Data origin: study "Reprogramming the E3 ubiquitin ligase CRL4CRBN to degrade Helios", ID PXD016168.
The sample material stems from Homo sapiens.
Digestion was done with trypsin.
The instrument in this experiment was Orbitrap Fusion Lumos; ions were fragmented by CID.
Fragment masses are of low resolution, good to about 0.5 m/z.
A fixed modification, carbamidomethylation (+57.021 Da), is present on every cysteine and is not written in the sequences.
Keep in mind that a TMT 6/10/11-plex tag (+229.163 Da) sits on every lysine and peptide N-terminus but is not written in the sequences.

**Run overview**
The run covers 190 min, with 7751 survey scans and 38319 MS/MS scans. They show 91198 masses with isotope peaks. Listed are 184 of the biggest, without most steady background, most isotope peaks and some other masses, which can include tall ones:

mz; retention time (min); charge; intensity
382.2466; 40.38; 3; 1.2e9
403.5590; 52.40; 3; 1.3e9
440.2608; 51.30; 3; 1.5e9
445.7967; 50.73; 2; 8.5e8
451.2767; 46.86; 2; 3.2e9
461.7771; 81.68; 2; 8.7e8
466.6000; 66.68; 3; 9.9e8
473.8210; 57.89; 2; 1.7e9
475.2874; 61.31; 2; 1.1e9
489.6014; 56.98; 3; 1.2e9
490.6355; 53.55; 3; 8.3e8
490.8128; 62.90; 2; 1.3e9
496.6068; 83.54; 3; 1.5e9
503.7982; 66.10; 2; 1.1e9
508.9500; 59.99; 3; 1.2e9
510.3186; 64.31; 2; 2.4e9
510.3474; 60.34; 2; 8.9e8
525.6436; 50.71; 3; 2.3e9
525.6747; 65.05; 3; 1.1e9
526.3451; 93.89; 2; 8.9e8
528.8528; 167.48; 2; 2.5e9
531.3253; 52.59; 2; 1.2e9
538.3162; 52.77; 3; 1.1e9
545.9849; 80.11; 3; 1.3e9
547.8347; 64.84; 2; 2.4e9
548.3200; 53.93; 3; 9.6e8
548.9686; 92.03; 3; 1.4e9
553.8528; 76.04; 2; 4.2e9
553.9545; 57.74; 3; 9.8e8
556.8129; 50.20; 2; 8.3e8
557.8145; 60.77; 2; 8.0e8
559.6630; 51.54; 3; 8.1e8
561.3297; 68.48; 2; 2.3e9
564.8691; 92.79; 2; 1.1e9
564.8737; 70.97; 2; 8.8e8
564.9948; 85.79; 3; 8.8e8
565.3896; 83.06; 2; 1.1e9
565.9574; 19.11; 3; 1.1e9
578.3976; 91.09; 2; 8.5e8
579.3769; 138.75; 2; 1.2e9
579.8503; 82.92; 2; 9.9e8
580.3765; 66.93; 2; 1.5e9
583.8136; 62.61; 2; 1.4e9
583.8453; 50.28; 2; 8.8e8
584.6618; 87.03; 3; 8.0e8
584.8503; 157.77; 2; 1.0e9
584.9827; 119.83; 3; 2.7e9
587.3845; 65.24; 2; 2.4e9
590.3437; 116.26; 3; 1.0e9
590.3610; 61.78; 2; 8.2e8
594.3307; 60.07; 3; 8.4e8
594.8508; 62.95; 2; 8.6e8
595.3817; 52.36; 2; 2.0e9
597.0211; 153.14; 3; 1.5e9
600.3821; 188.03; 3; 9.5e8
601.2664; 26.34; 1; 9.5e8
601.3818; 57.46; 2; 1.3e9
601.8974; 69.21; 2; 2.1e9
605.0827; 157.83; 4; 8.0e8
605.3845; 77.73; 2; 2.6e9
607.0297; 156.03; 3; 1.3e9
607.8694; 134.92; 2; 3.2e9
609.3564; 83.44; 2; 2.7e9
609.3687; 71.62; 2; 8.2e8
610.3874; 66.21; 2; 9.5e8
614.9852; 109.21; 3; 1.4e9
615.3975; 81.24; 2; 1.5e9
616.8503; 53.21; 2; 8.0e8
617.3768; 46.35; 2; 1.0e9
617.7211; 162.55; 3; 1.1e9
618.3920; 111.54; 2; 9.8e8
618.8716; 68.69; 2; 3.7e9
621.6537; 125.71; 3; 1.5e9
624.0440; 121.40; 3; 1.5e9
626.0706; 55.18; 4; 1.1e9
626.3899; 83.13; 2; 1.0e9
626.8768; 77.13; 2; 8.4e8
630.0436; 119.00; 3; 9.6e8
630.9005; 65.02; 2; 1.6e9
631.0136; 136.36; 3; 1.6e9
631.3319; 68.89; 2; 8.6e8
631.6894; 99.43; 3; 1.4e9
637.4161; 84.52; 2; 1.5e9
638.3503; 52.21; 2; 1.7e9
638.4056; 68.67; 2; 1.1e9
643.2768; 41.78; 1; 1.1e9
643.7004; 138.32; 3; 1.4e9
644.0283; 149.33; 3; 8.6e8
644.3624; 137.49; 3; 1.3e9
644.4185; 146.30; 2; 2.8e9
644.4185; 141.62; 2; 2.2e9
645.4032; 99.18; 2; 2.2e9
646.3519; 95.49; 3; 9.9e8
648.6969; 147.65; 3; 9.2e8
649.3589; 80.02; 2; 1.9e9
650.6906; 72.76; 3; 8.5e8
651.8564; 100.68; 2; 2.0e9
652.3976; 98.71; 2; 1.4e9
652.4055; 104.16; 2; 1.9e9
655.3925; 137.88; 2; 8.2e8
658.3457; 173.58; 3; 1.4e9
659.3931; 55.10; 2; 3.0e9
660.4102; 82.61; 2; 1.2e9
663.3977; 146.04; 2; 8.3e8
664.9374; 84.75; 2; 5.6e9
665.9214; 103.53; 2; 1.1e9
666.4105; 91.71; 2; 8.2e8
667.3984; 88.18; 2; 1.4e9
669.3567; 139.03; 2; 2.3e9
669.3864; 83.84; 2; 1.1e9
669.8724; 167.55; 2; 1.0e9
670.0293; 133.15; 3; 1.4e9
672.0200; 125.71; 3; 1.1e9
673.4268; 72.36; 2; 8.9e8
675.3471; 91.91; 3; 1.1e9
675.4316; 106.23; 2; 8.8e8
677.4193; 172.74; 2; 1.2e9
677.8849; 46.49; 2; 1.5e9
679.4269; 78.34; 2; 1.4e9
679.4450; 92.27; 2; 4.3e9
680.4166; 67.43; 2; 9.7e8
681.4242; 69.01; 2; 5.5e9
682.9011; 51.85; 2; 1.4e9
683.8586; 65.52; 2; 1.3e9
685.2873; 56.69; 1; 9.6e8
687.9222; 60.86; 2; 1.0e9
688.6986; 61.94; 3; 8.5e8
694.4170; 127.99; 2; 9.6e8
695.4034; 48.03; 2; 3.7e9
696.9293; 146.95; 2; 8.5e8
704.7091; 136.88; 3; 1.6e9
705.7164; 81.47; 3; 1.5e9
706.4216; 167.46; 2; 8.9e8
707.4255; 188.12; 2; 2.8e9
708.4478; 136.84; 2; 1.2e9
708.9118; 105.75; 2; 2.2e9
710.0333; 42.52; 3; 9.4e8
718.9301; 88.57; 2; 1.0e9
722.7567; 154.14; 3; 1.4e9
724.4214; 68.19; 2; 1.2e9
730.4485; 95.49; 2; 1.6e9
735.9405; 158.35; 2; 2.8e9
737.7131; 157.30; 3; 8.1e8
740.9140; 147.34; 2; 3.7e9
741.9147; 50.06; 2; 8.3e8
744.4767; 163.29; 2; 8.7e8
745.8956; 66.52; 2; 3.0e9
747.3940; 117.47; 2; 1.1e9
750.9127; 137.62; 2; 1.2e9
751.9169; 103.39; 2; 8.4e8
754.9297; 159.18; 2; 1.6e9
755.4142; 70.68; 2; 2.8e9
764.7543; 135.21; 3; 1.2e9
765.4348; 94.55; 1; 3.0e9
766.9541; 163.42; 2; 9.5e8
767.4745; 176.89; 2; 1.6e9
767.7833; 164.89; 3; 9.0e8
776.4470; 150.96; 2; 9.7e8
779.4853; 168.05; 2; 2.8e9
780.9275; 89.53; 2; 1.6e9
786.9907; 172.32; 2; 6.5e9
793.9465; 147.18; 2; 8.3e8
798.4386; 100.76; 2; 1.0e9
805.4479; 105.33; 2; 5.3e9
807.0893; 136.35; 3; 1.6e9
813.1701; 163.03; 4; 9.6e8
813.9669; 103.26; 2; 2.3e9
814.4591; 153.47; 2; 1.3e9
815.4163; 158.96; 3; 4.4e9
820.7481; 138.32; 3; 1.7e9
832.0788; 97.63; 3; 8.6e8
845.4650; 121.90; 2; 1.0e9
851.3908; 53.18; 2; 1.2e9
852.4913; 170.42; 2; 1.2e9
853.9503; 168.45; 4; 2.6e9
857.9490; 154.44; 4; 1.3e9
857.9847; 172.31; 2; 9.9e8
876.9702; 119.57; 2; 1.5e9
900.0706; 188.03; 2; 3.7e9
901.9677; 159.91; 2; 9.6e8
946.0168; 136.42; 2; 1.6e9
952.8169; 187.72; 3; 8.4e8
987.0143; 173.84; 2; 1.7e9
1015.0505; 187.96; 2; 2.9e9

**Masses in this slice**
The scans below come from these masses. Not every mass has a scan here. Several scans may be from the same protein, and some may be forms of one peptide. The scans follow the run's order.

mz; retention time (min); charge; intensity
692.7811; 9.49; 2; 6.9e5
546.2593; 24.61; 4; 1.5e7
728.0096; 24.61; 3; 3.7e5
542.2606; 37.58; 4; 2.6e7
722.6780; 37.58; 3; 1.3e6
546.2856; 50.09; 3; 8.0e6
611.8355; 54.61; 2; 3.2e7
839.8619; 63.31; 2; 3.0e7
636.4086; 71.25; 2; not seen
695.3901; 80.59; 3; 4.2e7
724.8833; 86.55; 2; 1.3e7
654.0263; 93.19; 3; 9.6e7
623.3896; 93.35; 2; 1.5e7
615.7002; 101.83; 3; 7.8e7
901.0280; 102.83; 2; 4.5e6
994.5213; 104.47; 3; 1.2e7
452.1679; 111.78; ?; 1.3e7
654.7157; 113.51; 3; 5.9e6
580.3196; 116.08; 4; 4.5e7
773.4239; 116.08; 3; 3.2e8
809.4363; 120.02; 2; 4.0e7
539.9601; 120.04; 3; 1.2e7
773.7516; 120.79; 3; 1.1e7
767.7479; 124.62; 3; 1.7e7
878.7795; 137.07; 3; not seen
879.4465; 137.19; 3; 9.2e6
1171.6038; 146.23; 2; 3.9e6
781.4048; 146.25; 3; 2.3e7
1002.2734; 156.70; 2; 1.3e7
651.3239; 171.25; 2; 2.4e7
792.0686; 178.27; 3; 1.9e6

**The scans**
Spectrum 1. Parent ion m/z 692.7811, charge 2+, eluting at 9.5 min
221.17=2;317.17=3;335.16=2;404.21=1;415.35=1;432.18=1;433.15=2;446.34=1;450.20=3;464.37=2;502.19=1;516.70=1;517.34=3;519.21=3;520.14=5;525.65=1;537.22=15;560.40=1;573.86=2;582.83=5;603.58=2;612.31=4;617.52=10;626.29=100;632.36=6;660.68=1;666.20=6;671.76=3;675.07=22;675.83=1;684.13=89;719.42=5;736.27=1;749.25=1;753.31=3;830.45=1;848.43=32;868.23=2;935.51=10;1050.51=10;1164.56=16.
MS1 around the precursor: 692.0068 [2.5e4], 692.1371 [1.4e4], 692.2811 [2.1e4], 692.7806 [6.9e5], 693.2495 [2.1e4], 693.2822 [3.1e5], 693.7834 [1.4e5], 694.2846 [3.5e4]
ID: TDADSESDNSD
Match probability: 0.99
From: TATA-binding protein-associated factor 2N (TAF15, Q92804)
Annotated peaks:
221.17,y2
317.17,y3-H2O
335.16,y3
446.34,b2
450.20,y4
517.34,b3
519.21,y5-H2O
520.14,y5-NH3
537.22,y5
632.36,b4
666.20,y6
684.13,parent-H2O^2+
719.42,b5
753.31,y7
830.45,b6-H2O
848.43,b6
935.51,b7
1050.51,b8
1164.56,b9

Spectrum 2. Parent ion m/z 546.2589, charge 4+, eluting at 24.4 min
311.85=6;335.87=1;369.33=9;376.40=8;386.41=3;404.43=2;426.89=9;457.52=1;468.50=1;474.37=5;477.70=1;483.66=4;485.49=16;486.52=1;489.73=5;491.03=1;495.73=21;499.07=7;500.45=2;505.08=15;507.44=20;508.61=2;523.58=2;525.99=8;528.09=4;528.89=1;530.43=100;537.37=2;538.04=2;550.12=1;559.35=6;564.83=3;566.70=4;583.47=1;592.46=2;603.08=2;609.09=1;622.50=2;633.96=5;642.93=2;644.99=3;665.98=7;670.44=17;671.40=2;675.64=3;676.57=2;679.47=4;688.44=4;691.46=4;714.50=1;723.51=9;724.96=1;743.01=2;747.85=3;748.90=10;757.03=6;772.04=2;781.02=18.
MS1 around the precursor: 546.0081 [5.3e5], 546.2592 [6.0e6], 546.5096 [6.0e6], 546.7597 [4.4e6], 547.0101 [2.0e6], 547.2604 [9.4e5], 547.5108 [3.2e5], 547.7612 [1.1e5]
ID: GVVHDDM(+15.99)ECSHYMK
Match probability: 0.99
From: Methionine aminopeptidase 2 (METAP2, P50579)
Annotated peaks:
369.33,b5^2+
376.40,y1
386.41,b2
426.89,b6^2+
485.49,b3
486.52,b3 M+1
500.45,b7^2+
505.08,b11^3+
507.44,y2
508.61,y2 M+1
592.46,y7^2+
644.99,b9^2+
665.98,y8^2+
670.44,y3
671.40,y3 M+1
688.44,b10^2+
723.51,y9^2+
757.03,b11^2+
781.02,y10^2+

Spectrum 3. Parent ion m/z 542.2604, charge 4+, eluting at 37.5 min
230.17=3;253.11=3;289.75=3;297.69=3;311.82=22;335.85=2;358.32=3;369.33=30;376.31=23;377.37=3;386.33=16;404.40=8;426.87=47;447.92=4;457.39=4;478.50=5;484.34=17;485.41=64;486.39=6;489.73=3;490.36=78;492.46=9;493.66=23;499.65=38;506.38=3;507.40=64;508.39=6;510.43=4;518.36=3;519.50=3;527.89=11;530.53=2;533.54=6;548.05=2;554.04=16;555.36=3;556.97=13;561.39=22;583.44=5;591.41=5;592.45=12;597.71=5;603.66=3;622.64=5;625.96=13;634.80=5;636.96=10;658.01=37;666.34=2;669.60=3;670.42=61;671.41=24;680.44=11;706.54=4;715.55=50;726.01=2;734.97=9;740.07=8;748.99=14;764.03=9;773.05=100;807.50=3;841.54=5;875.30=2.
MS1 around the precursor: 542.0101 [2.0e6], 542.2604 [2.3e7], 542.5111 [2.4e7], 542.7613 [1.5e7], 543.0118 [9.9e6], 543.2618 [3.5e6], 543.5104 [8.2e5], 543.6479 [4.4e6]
Against scan 2, the neutral mass is about 15.99 Da lighter. Recurring here: that scan's b2, b3, b5^2+, b6^2+, y1, y2, y3 and y7^2+. Shifted by that mass, divided by the ion's charge: that scan's b7^2+ to 492.46, b9^2+ to 636.96, b10^2+ to 680.44, b11^2+ to 748.99, b11^3+ to 499.65.
ID: GVVHDDMECSHYMK
Match probability: 0.99
From: Methionine aminopeptidase 2 (METAP2, P50579)
Annotated peaks:
311.82,b4^2+
369.33,b5^2+
376.31,y1
377.37,y1 M+1
386.33,b2
404.40,y4^2+
426.87,b6^2+
457.39,a3
485.41,b3
486.39,b3 M+1
490.36,y2-NH3
492.46,b7^2+
499.65,b11^3+
507.40,y2
508.39,y2 M+1
527.89,y6^2+
554.04,b12^3+
556.97,b8^2+
561.39,y11^3+
592.45,y7^2+
636.96,b9^2+
658.01,y8^2+
670.42,y3
671.41,y3 M+1
680.44,b10^2+
715.55,y9^2+
740.07,b11-H2O^2+
748.99,b11^2+
764.03,y10-H2O^2+
773.05,y10^2+
807.50,y4
841.54,y11^2+

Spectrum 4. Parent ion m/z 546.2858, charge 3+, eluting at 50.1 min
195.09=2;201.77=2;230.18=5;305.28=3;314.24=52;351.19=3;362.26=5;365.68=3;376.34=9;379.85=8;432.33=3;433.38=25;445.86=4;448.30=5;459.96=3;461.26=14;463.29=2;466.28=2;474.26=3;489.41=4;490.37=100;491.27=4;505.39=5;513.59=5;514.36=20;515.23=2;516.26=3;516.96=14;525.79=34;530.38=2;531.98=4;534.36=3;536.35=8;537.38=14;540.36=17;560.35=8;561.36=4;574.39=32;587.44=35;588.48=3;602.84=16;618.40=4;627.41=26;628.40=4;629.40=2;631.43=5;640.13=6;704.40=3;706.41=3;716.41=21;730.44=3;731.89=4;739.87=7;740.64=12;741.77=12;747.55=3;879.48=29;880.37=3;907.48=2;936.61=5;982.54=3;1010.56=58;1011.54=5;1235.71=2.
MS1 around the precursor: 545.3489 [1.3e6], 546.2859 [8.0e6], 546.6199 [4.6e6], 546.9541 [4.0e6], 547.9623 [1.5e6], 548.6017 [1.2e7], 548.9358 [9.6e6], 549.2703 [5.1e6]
ID: ELDEYMHGGK
Match probability: 0.99
From: Phosphorylated adapter RNA export protein (PHAX, Q9H814)
Annotated peaks:
314.24,y4^2+
376.34,y1
379.85,y5^2+
433.38,y2
461.26,y6^2+
490.37,y3
491.27,y3 M+1
516.96,y7-H2O^2+
525.79,y7^2+
540.36,parent-H2O^3+
574.39,b7^2+
587.44,b3
588.48,b3 M+1
602.84,b8^2+
627.41,y4
628.40,y4 M+1
716.41,b4
879.48,b5
880.37,b5 M+1
1010.56,b6
1011.54,b6 M+1

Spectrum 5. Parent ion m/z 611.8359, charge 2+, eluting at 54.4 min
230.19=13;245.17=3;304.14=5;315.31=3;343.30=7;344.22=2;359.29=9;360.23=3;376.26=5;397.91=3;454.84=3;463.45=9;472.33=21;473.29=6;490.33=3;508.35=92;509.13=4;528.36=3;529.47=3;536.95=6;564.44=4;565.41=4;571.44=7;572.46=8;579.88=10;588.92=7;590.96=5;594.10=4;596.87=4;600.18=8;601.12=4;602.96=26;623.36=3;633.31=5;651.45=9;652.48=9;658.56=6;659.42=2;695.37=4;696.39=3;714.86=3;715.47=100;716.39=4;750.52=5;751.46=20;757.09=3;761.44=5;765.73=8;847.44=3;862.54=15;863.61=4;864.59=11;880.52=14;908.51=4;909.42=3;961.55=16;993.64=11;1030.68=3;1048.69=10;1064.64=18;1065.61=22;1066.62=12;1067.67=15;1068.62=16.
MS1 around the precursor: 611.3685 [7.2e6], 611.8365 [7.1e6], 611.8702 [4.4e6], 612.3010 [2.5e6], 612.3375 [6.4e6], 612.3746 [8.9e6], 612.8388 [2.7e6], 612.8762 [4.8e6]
ID: LEQDFVSR
Match probability: 0.99
From: DNA excision repair protein ERCC-1 (ERCC1, P07992)
Annotated peaks:
245.17,y2-NH3
315.31,a1
376.26,y6^2+
472.33,b2
473.29,b2 M+1
490.33,y4-H2O
508.35,y4
572.46,a3
602.96,parent-H2O^2+
623.36,y5
715.47,b4
716.39,b4 M+1
751.46,y6
862.54,b5
863.61,b5 M+1
880.52,y7
961.55,b6
1030.68,b7-H2O
1048.69,b7

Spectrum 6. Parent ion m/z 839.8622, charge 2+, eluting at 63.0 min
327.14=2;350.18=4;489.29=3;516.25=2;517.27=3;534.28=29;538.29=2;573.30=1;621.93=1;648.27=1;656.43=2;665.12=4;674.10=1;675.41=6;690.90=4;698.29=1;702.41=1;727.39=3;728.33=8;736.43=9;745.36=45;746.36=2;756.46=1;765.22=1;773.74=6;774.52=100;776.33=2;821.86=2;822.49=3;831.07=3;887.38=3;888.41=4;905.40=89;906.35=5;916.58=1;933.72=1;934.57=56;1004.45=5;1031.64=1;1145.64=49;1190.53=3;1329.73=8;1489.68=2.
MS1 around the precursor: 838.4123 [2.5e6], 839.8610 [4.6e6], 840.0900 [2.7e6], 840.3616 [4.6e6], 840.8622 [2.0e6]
ID: SGDWVCPNPSCGN
Match probability: 0.99
From: TATA-binding protein-associated factor 2N (TAF15, Q92804)
Annotated peaks:
350.18,y3
489.29,b3
516.25,y5-H2O
517.27,y5-NH3
534.28,y5
675.41,b4
727.39,y7-H2O
728.33,y7-NH3
745.36,y7
746.36,y7 M+1
756.46,b5-H2O
774.52,b5
831.07,parent-H2O^2+
887.38,y8-H2O
888.41,y8-NH3
905.40,y8
906.35,y8 M+1
934.57,b6
1004.45,y9
1031.64,b7
1145.64,b8
1190.53,y10
1329.73,b10
1489.68,b11

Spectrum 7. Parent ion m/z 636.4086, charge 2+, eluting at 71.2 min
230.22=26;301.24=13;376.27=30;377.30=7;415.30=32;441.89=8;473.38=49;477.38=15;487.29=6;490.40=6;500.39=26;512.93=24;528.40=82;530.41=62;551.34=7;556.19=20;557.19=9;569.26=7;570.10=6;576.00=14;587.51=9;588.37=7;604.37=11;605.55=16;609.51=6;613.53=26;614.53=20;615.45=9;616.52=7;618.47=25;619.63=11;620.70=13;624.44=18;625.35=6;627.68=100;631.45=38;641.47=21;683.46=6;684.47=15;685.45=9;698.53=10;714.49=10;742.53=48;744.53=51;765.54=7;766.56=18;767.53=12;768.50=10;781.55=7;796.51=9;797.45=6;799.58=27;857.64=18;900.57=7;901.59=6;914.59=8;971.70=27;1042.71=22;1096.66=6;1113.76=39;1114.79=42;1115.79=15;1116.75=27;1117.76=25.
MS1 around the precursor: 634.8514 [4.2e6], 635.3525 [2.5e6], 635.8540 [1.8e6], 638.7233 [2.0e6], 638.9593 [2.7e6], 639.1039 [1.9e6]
ID: ANLLTGPK
Match probability: 0.99
From: Synaptic vesicle membrane protein VAT-1 homolog (VAT1, Q99536)
Annotated peaks:
301.24,b1
376.27,y1
377.30,y1 M+1
415.30,b2
473.38,y2
500.39,a3
528.40,b3
530.41,y3
624.44,b4-NH3
625.35,b4-NH3 M+1
627.68,parent-H2O^2+
631.45,y4
641.47,b4
714.49,a5
742.53,b5
744.53,y5
781.55,b6-H2O
799.58,b6
857.64,y6
971.70,y7

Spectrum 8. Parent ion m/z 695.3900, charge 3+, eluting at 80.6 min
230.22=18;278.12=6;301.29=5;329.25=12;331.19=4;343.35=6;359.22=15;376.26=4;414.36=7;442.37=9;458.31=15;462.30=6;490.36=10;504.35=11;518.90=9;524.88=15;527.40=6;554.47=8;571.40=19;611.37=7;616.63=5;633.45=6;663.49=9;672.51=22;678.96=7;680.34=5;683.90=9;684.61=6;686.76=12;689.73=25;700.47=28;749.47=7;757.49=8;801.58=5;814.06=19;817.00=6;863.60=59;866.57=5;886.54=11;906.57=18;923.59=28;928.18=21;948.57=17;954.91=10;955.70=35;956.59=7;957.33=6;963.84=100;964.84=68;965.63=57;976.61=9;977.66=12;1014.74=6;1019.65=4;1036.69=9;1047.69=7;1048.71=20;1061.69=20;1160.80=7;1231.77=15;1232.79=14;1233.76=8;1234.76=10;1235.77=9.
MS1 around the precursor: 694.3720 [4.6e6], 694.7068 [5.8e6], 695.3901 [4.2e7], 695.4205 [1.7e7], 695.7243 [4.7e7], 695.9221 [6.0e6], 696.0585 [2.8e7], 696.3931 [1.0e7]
ID: EVLEYNAIGGKYNR
Match probability: 0.99
From: Farnesyl pyrophosphate synthase (FDPS, P14324)
Annotated peaks:
331.19,a1
359.22,b1
458.31,b2
518.90,y7^2+
524.88,b7^2+
554.47,y8^2+
571.40,b3
611.37,y9^2+
672.51,a4
689.73,parent-H2O^3+
700.47,b4
757.49,y11^2+
814.06,y12^2+
817.00,b11^2+
863.60,y13^2+ or b5
866.57,y5
906.57,y6-NH3
923.59,y6
955.70,b13^2+
977.66,b6
1019.65,y7-NH3
1036.69,y7
1048.71,b7

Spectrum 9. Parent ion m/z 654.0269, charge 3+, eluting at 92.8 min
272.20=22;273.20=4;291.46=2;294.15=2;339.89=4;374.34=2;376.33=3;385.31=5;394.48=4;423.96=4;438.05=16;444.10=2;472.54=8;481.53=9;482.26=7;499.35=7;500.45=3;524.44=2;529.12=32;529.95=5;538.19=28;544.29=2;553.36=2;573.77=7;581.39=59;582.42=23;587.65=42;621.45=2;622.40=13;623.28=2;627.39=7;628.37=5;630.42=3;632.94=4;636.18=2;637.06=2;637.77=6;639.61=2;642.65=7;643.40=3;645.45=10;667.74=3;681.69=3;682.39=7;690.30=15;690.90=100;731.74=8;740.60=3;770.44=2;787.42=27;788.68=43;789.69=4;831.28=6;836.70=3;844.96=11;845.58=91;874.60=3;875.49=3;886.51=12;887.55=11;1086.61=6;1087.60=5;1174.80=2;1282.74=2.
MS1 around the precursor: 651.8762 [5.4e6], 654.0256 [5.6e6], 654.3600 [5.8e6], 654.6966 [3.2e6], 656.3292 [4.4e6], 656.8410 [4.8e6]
ID: DHVPPVSLVCQNIPR
Match probability: 0.99
From: Large subunit GTPase 1 homolog (LSG1, Q9H089)
Annotated peaks:
272.20,y2
385.31,y3
438.05,b6^2+
472.54,b7-H2O^2+
481.53,b7^2+
499.35,y4
529.12,b8-H2O^2+
538.19,b8^2+
553.36,a3
581.39,b3
582.42,b3 M+1
587.65,b9^2+
627.39,y5
690.30,y12^2+
731.74,b11^2+
770.44,y6-NH3
787.42,y6
788.68,b12^2+
844.96,b13^2+
874.60,b6
886.51,y7
1086.61,y9
1087.60,y9 M+1
1282.74,y11

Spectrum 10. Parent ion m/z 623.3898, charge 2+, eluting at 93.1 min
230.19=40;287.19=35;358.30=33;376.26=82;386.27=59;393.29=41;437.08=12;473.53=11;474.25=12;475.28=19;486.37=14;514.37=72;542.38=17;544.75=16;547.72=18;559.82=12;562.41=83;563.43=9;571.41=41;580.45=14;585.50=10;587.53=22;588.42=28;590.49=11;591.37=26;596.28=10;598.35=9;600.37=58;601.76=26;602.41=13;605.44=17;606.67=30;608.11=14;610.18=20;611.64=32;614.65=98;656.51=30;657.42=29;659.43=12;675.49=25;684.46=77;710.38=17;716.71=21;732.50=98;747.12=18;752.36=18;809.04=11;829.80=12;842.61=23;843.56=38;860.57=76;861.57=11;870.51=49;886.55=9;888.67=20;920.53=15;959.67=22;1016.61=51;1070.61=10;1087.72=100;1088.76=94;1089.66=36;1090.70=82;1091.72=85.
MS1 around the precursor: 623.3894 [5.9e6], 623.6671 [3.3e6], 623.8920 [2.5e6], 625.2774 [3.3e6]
ID: GVQGLWK
Match probability: 0.99
From: DNA excision repair protein ERCC-5 (ERCC5, P28715)
Annotated peaks:
287.19,b1
358.30,a2
376.26,y1
386.27,b2
486.37,a3
514.37,b3
562.41,y2
563.43,y2 M+1
571.41,b4
614.65,parent-H2O^2+
656.51,a5
675.49,y3
684.46,b5
732.50,y4
860.57,y5
861.57,y5 M+1
870.51,b6
959.67,y6

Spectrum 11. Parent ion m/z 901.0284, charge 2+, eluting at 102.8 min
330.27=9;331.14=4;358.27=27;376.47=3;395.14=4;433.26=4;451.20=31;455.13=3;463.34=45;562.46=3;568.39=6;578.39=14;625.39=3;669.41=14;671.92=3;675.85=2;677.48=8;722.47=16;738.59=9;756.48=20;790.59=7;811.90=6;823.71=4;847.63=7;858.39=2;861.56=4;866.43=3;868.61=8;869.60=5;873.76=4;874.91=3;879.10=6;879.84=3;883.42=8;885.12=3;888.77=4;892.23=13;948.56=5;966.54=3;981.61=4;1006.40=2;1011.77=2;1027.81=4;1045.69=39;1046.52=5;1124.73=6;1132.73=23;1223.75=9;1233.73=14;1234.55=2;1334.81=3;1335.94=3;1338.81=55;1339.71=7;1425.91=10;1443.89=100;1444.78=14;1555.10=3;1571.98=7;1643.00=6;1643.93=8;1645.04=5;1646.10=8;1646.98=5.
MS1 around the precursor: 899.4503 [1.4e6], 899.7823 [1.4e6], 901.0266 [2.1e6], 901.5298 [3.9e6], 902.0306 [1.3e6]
ID: QPLTSPSALVDSK
Match probability: 0.99
From: AT-rich interactive domain-containing protein 5B (ARID5B, Q14865)
Annotated peaks:
330.27,a1
358.27,b1
376.47,y1
463.34,y2
568.39,b3
578.39,y3
669.41,b4
677.48,y4
722.47,y12^2+
738.59,b5-H2O
756.48,b5
790.59,y5
861.56,y6
892.23,parent-H2O^2+
948.56,y7
1011.77,b8
1045.69,y8
1046.52,y8 M+1
1124.73,b9
1132.73,y9
1223.75,b10
1233.73,y10
1234.55,y10 M+1
1338.81,b11
1339.71,b11 M+1
1425.91,b12 or y12-H2O
1443.89,y12
1444.78,y12 M+1

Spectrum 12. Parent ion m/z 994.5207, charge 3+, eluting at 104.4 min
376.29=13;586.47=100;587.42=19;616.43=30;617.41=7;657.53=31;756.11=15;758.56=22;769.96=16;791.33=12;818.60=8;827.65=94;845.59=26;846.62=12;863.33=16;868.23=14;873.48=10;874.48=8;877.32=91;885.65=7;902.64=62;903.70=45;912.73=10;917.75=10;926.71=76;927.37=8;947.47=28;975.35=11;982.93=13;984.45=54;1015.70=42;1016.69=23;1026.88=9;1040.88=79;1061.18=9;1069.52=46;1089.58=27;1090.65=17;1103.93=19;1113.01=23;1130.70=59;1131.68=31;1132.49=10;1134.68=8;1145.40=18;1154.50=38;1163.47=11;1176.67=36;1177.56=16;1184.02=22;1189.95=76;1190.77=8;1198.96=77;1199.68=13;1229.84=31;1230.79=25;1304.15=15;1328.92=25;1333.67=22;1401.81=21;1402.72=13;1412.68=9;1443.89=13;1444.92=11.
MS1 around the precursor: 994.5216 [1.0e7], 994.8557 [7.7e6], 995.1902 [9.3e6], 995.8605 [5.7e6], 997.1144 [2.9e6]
ID: SPSDVSASESPQHDVVDLGSTAPLK
Match probability: 0.99
From: Transmembrane protein 102 (TMEM102, Q8N9M5)
Annotated peaks:
376.29,y1
586.47,y3
587.42,y3 M+1
616.43,b4
617.41,b4 M+1
657.53,y4
758.56,y5
769.96,b13^2+
791.33,y13^2+
818.60,b14-H2O^2+
827.65,b14^2+
845.59,y6
846.62,y6 M+1
868.23,b15-H2O^2+
873.48,b7
877.32,b15^2+
885.65,y7-NH3
902.64,y7
917.75,b16-H2O^2+
926.71,b16^2+
947.47,y16^2+
984.45,b17^2+
1015.70,y8
1016.69,y8 M+1
1040.88,b18^2+
1089.58,b9
1113.01,b20^2+
1130.70,y9
1131.68,y9 M+1
1163.47,b21^2+
1176.67,b10
1177.56,b10 M+1
1184.02,y21^2+
1198.96,b22^2+
1229.84,y10
1230.79,y10 M+1
1328.92,y11
1333.67,y24^2+
1401.81,b12
1402.72,b12 M+1
1443.89,y12
1444.92,y12 M+1

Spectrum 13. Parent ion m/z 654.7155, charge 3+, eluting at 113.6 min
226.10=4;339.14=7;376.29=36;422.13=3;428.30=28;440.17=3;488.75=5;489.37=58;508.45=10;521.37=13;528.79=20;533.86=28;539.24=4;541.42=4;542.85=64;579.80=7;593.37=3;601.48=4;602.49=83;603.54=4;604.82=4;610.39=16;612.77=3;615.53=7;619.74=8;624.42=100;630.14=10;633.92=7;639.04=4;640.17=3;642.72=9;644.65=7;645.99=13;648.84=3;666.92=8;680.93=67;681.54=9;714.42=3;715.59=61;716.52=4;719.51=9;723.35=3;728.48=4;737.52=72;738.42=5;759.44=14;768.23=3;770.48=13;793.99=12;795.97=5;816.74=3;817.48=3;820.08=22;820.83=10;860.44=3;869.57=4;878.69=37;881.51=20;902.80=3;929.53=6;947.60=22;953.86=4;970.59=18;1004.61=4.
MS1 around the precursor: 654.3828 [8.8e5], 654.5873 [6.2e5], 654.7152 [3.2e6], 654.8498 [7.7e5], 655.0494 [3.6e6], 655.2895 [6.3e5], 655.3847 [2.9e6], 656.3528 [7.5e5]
ID: VVSEDTSHYILIK
Match probability: 0.99
From: DNA excision repair protein ERCC-5 (ERCC5, P28715)
Annotated peaks:
376.29,y1
428.30,b2
489.37,y2
508.45,y6^2+
533.86,b8-H2O^2+
542.85,b8^2+
602.49,y3
603.54,y3 M+1
624.42,b9^2+
680.93,b10^2+
715.59,y4
716.52,y4 M+1
737.52,b11^2+
759.44,b5
793.99,b12^2+
817.48,y12^2+
860.44,b6
878.69,y5
929.53,b7-H2O
947.60,b7

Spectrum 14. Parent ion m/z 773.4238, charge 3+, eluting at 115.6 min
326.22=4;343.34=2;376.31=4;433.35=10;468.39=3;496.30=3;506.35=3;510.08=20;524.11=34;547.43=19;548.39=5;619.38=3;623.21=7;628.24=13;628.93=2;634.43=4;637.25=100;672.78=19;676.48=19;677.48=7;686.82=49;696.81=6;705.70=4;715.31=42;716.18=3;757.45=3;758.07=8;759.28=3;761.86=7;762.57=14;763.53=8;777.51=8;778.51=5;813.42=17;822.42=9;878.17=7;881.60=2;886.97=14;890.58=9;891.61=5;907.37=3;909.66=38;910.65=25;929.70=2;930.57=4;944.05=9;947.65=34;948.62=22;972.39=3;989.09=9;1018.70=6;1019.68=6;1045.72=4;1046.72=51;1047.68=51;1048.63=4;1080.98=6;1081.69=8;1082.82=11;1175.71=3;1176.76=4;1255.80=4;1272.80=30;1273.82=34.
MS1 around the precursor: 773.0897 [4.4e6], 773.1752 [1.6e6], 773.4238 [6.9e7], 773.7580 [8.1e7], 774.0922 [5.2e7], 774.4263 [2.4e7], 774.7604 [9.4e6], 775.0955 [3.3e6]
ID: LYGAQFHPEVGLTENGK
Match probability: 0.99
From: GMP synthase [glutamine-hydrolyzing] (GMPS, P49915)
Annotated peaks:
343.34,b1
376.31,y1
433.35,y2
506.35,b2
524.11,y8^2+ or b7^2+
547.43,y3
548.39,y3 M+1
634.43,b4
637.25,y10^2+ or b9^2+
676.48,y4
686.82,b10^2+
705.70,y11^2+
715.31,b11^2+
762.57,b5
763.53,b5 M+1
777.51,y5
822.42,b13^2+
881.60,a6
890.58,y6
909.66,b6
910.65,b6 M+1
929.70,y7-H2O
930.57,y7-NH3
947.65,y7
948.62,y7 M+1
1018.70,a7
1046.72,y8
1175.71,y9
1272.80,y10 or b9

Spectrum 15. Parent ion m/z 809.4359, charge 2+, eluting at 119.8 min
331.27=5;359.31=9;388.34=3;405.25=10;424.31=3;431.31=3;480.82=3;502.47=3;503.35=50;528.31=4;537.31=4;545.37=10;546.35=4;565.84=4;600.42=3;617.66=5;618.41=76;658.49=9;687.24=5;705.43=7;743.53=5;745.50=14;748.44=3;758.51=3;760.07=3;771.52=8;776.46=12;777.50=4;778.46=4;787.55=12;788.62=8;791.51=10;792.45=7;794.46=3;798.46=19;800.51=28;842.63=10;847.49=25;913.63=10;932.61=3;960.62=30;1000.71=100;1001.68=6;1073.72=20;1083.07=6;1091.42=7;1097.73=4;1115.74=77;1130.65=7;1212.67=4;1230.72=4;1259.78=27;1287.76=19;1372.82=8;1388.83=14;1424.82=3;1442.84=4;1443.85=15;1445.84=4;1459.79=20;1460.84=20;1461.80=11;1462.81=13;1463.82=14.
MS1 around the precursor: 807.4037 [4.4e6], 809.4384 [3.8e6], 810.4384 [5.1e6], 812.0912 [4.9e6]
ID: TGDDSAALLGELAR
Match probability: 0.99
From: Transmembrane protein 102 (TMEM102, Q8N9M5)
Annotated peaks:
331.27,b1
359.31,y3
388.34,b2
503.35,b3
528.31,y5-NH3
545.37,y5
546.35,y5 M+1
600.42,b4-H2O
618.41,b4
658.49,y6
705.43,b5
748.44,a6
758.51,b6-H2O
771.52,y7
776.46,b6
777.50,b6 M+1
800.51,parent-H2O^2+
842.63,y8
847.49,b7
913.63,y9
932.61,a8
960.62,b8
1000.71,y10
1001.68,y10 M+1
1073.72,b9
1097.73,y11-H2O
1115.74,y11
1130.65,b10
1212.67,y12-H2O
1230.72,y12
1259.78,b11
1287.76,y13
1372.82,b12
1443.85,b13

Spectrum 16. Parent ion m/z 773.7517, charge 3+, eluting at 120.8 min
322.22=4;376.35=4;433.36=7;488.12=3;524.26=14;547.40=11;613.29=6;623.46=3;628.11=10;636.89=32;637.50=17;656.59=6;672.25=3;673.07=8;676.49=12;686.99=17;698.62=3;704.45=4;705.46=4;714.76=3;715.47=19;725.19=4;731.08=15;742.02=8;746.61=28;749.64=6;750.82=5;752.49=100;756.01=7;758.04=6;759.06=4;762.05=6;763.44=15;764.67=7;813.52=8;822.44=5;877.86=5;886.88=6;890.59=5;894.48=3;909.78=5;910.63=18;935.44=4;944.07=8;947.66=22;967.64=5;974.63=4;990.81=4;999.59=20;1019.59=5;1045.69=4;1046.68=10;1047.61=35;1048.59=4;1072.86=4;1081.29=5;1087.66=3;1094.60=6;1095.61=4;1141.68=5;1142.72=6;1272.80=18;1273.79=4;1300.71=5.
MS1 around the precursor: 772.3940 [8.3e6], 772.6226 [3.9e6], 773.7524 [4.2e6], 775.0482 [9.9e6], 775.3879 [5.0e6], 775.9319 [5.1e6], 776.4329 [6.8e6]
Relative to scan 14, the neutral mass is about 0.98 Da heavier. Recurring here: that scan's y1, y2, y3, y4, y6, y7, y8 and y11^2+.
ID: LYGAQ(+0.98)FHPEVGLTENGK
Match probability: 0.90
From: GMP synthase [glutamine-hydrolyzing] (GMPS, P49915)
Annotated peaks:
376.35,y1
433.36,y2
524.26,b7^2+ or y8^2+
547.40,y3
628.11,y10-H2O^2+
636.89,y10^2+
676.49,y4
686.99,b10^2+
705.46,y11^2+
715.47,b11^2+
763.44,b5
822.44,b13^2+
890.59,y6
910.63,b6
944.07,b15^2+
947.66,y7
1019.59,a7
1046.68,y8
1047.61,b7
1048.59,b7 M+1
1272.80,y10

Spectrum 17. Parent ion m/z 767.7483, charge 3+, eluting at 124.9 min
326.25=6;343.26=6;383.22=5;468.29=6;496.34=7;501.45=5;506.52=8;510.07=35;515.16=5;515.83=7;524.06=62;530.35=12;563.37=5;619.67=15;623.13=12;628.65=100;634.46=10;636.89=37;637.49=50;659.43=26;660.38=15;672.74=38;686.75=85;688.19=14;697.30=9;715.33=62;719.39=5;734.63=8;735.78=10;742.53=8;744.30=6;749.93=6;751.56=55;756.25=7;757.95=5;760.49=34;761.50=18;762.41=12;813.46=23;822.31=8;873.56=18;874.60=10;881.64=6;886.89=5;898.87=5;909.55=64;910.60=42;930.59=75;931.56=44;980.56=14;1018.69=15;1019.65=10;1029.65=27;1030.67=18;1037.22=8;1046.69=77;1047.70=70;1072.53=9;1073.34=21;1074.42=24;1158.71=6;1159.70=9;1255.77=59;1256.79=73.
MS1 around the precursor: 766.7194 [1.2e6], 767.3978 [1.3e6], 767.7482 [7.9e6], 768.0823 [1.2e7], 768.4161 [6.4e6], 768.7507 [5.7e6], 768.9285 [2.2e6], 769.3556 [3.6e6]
Against scan 14, this peptide measures about 17.03 Da lighter. Recurring here: scan 14's b1, b4, b6, b10^2+, b11^2+ and b13^2+. Moved by the same mass: scan 14's y3 to 530.35, y4 to 659.43, y5 to 760.49, y6 to 873.56, y7 to 930.59.
ID: LYGAQFHPEVGLTEN(-17.03)GK
Match probability: 0.70
From: GMP synthase [glutamine-hydrolyzing] (GMPS, P49915), if the peptide is right
Annotated peaks:
343.26,b1
524.06,b7^2+
530.35,y3
563.37,b3
628.65,y10^2+
634.46,b4
636.89,b9^2+
659.43,y4
686.75,b10^2+
697.30,y11^2+
715.33,b11^2+
742.53,y5-H2O
760.49,y5
761.50,y5 M+1
822.31,b13^2+
873.56,y6
874.60,y6 M+1
881.64,a6
909.55,b6
910.60,b6 M+1
930.59,y7
931.56,y7 M+1
1029.65,y8
1030.67,y8 M+1
1046.69,b7
1158.71,y9
1255.77,y10

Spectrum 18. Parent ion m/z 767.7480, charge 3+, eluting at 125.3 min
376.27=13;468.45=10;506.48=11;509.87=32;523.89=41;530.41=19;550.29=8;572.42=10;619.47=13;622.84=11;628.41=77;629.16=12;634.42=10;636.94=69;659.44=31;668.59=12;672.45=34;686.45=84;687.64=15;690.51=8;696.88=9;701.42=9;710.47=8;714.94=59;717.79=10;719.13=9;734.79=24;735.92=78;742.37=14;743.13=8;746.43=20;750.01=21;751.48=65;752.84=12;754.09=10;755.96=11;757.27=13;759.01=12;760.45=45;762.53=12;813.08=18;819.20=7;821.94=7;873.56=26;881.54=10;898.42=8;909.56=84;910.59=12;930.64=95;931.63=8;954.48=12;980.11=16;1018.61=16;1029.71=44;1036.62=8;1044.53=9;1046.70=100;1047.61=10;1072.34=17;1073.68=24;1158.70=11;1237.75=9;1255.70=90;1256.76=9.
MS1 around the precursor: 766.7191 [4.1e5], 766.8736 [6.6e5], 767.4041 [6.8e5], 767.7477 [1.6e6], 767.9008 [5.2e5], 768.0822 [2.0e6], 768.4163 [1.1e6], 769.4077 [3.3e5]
Compared with scan 14, this peptide measures about 17.03 Da lighter. Recurring here: that scan's b4, b5, b6, b10^2+, b11^2+, b13^2+ and y1. Moved by the same mass: that scan's y3 to 530.41, y4 to 659.44, y5 to 760.45, y6 to 873.56, y7 to 930.64.
ID: LYGAQFHPEVGLTEN(-17.03)GK
Match probability: 0.75
From: GMP synthase [glutamine-hydrolyzing] (GMPS, P49915), if the peptide is right
Annotated peaks:
376.27,y1
506.48,b2 or y8-H2O^2+
523.89,b7^2+
530.41,y3
572.42,b8^2+
628.41,y10^2+
634.42,b4
636.94,b9^2+
659.44,y4
686.45,b10^2+
696.88,y11^2+
714.94,b11^2+
760.45,y5
762.53,b5
813.08,b13-H2O^2+
821.94,b13^2+
873.56,y6
881.54,a6
898.42,y15^2+
909.56,b6
910.59,b6 M+1
930.64,y7
931.63,y7 M+1
980.11,y16^2+
1018.61,a7
1029.71,y8
1046.70,b7
1047.61,b7 M+1
1158.70,y9
1237.75,y10-H2O
1255.70,y10
1256.76,y10 M+1

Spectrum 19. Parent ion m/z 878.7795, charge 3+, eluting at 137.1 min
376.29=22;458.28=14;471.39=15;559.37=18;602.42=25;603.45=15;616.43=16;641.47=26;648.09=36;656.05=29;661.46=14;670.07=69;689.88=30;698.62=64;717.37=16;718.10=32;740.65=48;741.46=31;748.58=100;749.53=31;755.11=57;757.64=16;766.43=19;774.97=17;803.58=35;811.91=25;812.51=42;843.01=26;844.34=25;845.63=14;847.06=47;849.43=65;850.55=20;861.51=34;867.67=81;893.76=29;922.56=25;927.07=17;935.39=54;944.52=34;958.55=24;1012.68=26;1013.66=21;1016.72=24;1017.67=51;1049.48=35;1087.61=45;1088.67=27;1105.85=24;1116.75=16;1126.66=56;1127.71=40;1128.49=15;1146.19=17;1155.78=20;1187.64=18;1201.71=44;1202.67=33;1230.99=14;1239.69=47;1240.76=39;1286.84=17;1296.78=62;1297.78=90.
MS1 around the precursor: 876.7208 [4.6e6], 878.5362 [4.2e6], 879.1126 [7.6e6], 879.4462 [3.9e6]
ID: DLTGPMNENHGLNYTPLLYSR
Match probability: 0.99
From: AT-rich interactive domain-containing protein 5B (ARID5B, Q14865)
Annotated peaks:
458.28,b2
559.37,b3
616.43,b4
641.47,y16^3+
670.07,b10^2+
698.62,b11^2+
717.37,y12^2+
748.58,y6
749.53,y6 M+1
755.11,b12^2+
811.91,b13^2+
844.34,b6
849.43,y7
850.55,y7 M+1
893.76,b14^2+
958.55,b7
1012.68,y8
1013.66,y8 M+1
1049.48,b17^2+
1087.61,b8
1088.67,b8 M+1
1105.85,b18^2+
1126.66,y9
1127.71,y9 M+1
1201.71,b9
1202.67,b9 M+1
1230.99,b20^2+
1239.69,y10
1240.76,y10 M+1
1296.78,y11

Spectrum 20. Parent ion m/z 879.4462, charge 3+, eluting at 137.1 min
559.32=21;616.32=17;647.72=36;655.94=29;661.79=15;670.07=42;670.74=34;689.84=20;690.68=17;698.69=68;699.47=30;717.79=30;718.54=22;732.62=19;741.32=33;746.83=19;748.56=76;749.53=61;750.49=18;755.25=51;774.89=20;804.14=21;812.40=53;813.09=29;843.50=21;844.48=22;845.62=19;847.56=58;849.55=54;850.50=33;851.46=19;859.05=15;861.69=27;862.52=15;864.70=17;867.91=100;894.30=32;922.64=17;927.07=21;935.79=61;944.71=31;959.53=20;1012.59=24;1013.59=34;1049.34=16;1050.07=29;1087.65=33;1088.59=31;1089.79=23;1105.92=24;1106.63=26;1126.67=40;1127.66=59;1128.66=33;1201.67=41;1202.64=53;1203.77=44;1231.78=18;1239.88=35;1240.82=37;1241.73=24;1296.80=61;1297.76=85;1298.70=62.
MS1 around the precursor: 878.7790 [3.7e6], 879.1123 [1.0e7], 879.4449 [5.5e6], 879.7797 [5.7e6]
ID: DLTGPMN(+0.98)ENHGLNYTPLLYSR as its M+1 isotope
Match probability: 0.40
Competing matches: DLTGPMNEN(+0.98)HGLNYTPLLYSR as its M+1 isotope, 0.30; DLTGPMNENHGLN(+0.98)YTPLLYSR as its M+1 isotope, 0.15
From: AT-rich interactive domain-containing protein 5B (ARID5B, Q14865)
Annotated peaks for the first candidate:
559.32,b3
616.32,b4
670.74,b10^2+
717.79,y12^2+
748.56,y6
812.40,b13^2+
844.48,b6
849.55,y7
850.50,y7 M+1
894.30,b14^2+
944.71,b15^2+
959.53,b7
1012.59,y8
1126.67,y9
1202.64,b9
1203.77,b9 M+1
1239.88,y10
1296.80,y11

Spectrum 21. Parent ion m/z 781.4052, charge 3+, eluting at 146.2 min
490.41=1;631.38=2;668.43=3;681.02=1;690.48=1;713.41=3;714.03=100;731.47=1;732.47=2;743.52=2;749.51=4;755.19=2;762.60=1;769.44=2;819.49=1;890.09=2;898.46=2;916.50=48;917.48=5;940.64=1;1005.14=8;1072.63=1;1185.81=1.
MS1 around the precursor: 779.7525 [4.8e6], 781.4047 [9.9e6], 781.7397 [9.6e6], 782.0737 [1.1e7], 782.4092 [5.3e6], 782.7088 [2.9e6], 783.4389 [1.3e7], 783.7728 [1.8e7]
ID: IM(+15.99)YDLTSKPPGTTEWE
Match probability: 0.99
From: GMP synthase [glutamine-hydrolyzing] (GMPS, P49915)
Annotated peaks:
714.03,b8^2+
916.50,y8
917.48,y8 M+1
1005.14,b14^2+

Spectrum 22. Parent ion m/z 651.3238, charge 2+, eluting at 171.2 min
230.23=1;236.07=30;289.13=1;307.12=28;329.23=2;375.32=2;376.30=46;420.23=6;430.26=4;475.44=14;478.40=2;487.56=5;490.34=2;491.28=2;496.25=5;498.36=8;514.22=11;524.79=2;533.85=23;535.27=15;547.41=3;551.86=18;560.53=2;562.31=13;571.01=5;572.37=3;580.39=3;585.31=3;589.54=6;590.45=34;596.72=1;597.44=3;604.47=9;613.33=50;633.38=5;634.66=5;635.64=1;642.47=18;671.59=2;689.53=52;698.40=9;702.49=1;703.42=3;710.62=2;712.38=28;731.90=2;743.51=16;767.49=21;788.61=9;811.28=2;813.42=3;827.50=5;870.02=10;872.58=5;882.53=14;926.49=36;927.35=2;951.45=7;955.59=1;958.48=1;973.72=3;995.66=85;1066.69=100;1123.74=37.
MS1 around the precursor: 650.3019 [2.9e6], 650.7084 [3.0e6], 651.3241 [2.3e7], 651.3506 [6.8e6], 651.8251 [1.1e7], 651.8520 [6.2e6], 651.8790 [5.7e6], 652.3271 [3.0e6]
ID: NFLYDIAGC
Match probability: 0.99
From: GMP synthase [glutamine-hydrolyzing] (GMPS, P49915)
Annotated peaks:
236.07,y2
289.13,y3-H2O
307.12,y3
420.23,y4
491.28,b2
535.27,y5
604.47,b3
642.47,parent-H2O^2+
698.40,y6
767.49,b4
882.53,b5
995.66,b6
1066.69,b7
1123.74,b8

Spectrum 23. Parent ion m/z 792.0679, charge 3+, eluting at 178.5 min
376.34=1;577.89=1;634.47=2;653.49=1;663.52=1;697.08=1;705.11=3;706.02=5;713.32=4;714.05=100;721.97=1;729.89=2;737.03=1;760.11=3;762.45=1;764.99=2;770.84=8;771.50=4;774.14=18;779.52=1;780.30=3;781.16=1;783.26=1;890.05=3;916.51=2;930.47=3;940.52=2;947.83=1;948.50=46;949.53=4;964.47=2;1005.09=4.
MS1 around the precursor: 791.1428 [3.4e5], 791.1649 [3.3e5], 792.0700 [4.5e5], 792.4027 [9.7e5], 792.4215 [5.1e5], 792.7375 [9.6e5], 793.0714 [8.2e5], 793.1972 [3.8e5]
ID: IM(+15.99)YDLTSKPPGTTEW(+31.99)E
Match probability: 0.40
From: GMP synthase [glutamine-hydrolyzing] (GMPS, P49915), if the peptide is right
Annotated peaks:
705.11,b8-H2O^2+
714.05,b8^2+
890.05,b12^2+
930.47,y8-H2O
948.50,y8
949.53,y8 M+1
964.47,b6-H2O
1005.09,b14^2+

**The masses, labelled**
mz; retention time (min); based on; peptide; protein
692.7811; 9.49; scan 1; TDADSESDNSD; TAF15
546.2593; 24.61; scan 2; GVVHDDM(+15.99)ECSHYMK; METAP2
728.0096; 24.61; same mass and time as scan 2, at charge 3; GVVHDDM(+15.99)ECSHYMK; METAP2
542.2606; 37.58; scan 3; GVVHDDMECSHYMK; METAP2
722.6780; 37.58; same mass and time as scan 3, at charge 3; GVVHDDMECSHYMK; METAP2
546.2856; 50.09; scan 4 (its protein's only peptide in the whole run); ELDEYMHGGK; PHAX (rests on one peptide)
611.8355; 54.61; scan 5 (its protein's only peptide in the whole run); LEQDFVSR; ERCC1 (rests on one peptide)
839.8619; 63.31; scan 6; SGDWVCPNPSCGN; TAF15
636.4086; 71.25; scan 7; ANLLTGPK; VAT1
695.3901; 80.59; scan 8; EVLEYNAIGGKYNR; FDPS
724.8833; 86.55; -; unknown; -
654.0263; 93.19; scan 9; DHVPPVSLVCQNIPR; LSG1
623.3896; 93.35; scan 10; GVQGLWK; ERCC5
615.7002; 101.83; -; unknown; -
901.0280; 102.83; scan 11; QPLTSPSALVDSK; ARID5B
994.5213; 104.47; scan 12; SPSDVSASESPQHDVVDLGSTAPLK; TMEM102
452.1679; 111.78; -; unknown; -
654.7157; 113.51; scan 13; VVSEDTSHYILIK; ERCC5
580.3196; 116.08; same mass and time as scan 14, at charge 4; LYGAQFHPEVGLTENGK; GMPS
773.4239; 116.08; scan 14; LYGAQFHPEVGLTENGK; GMPS
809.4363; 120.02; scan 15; TGDDSAALLGELAR; TMEM102
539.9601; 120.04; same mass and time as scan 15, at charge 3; TGDDSAALLGELAR; TMEM102
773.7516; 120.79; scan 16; LYGAQ(+0.98)FHPEVGLTENGK; GMPS
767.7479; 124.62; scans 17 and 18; LYGAQFHPEVGLTEN(-17.03)GK (uncertain); GMPS, if the peptide is right
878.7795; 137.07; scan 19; DLTGPMNENHGLNYTPLLYSR; ARID5B
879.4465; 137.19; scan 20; DLTGPMN(+0.98)ENHGLNYTPLLYSR as its M+1 isotope (uncertain); ARID5B
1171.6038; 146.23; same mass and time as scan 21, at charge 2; IM(+15.99)YDLTSKPPGTTEWE; GMPS
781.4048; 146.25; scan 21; IM(+15.99)YDLTSKPPGTTEWE; GMPS
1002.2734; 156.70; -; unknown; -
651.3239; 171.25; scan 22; NFLYDIAGC; GMPS
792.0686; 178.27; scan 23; IM(+15.99)YDLTSKPPGTTEW(+31.99)E (only a guess); GMPS, if the peptide is right

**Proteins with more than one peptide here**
- Scans 1 and 6: 2 peptides of TATA-binding protein-associated factor 2N (TAF15, Q92804). These scans cover residues 222-232 and 355-367 of its 592 residues.
- Scans 10 and 13: 2 peptides of DNA excision repair protein ERCC-5 (ERCC5, P28715). These scans cover residues 2-8 and 281-293 of its 1186 residues.
- Scans 11, 19 and 20: 2 peptides of AT-rich interactive domain-containing protein 5B (ARID5B, Q14865). These scans cover residues 562-574 and 661-681 of its 1188 residues.
- Scans 12 and 15: 2 peptides of Transmembrane protein 102 (TMEM102, Q8N9M5). These scans cover residues 209-233 and 462-475 of its 508 residues.
- Scans 14, 16, 21 and 22: 3 peptides of GMP synthase [glutamine-hydrolyzing] (GMPS, P49915). These scans cover residues 184-200, 205-213 and 678-693 of its 693 residues. Scans 17, 18 and 23 may belong here too.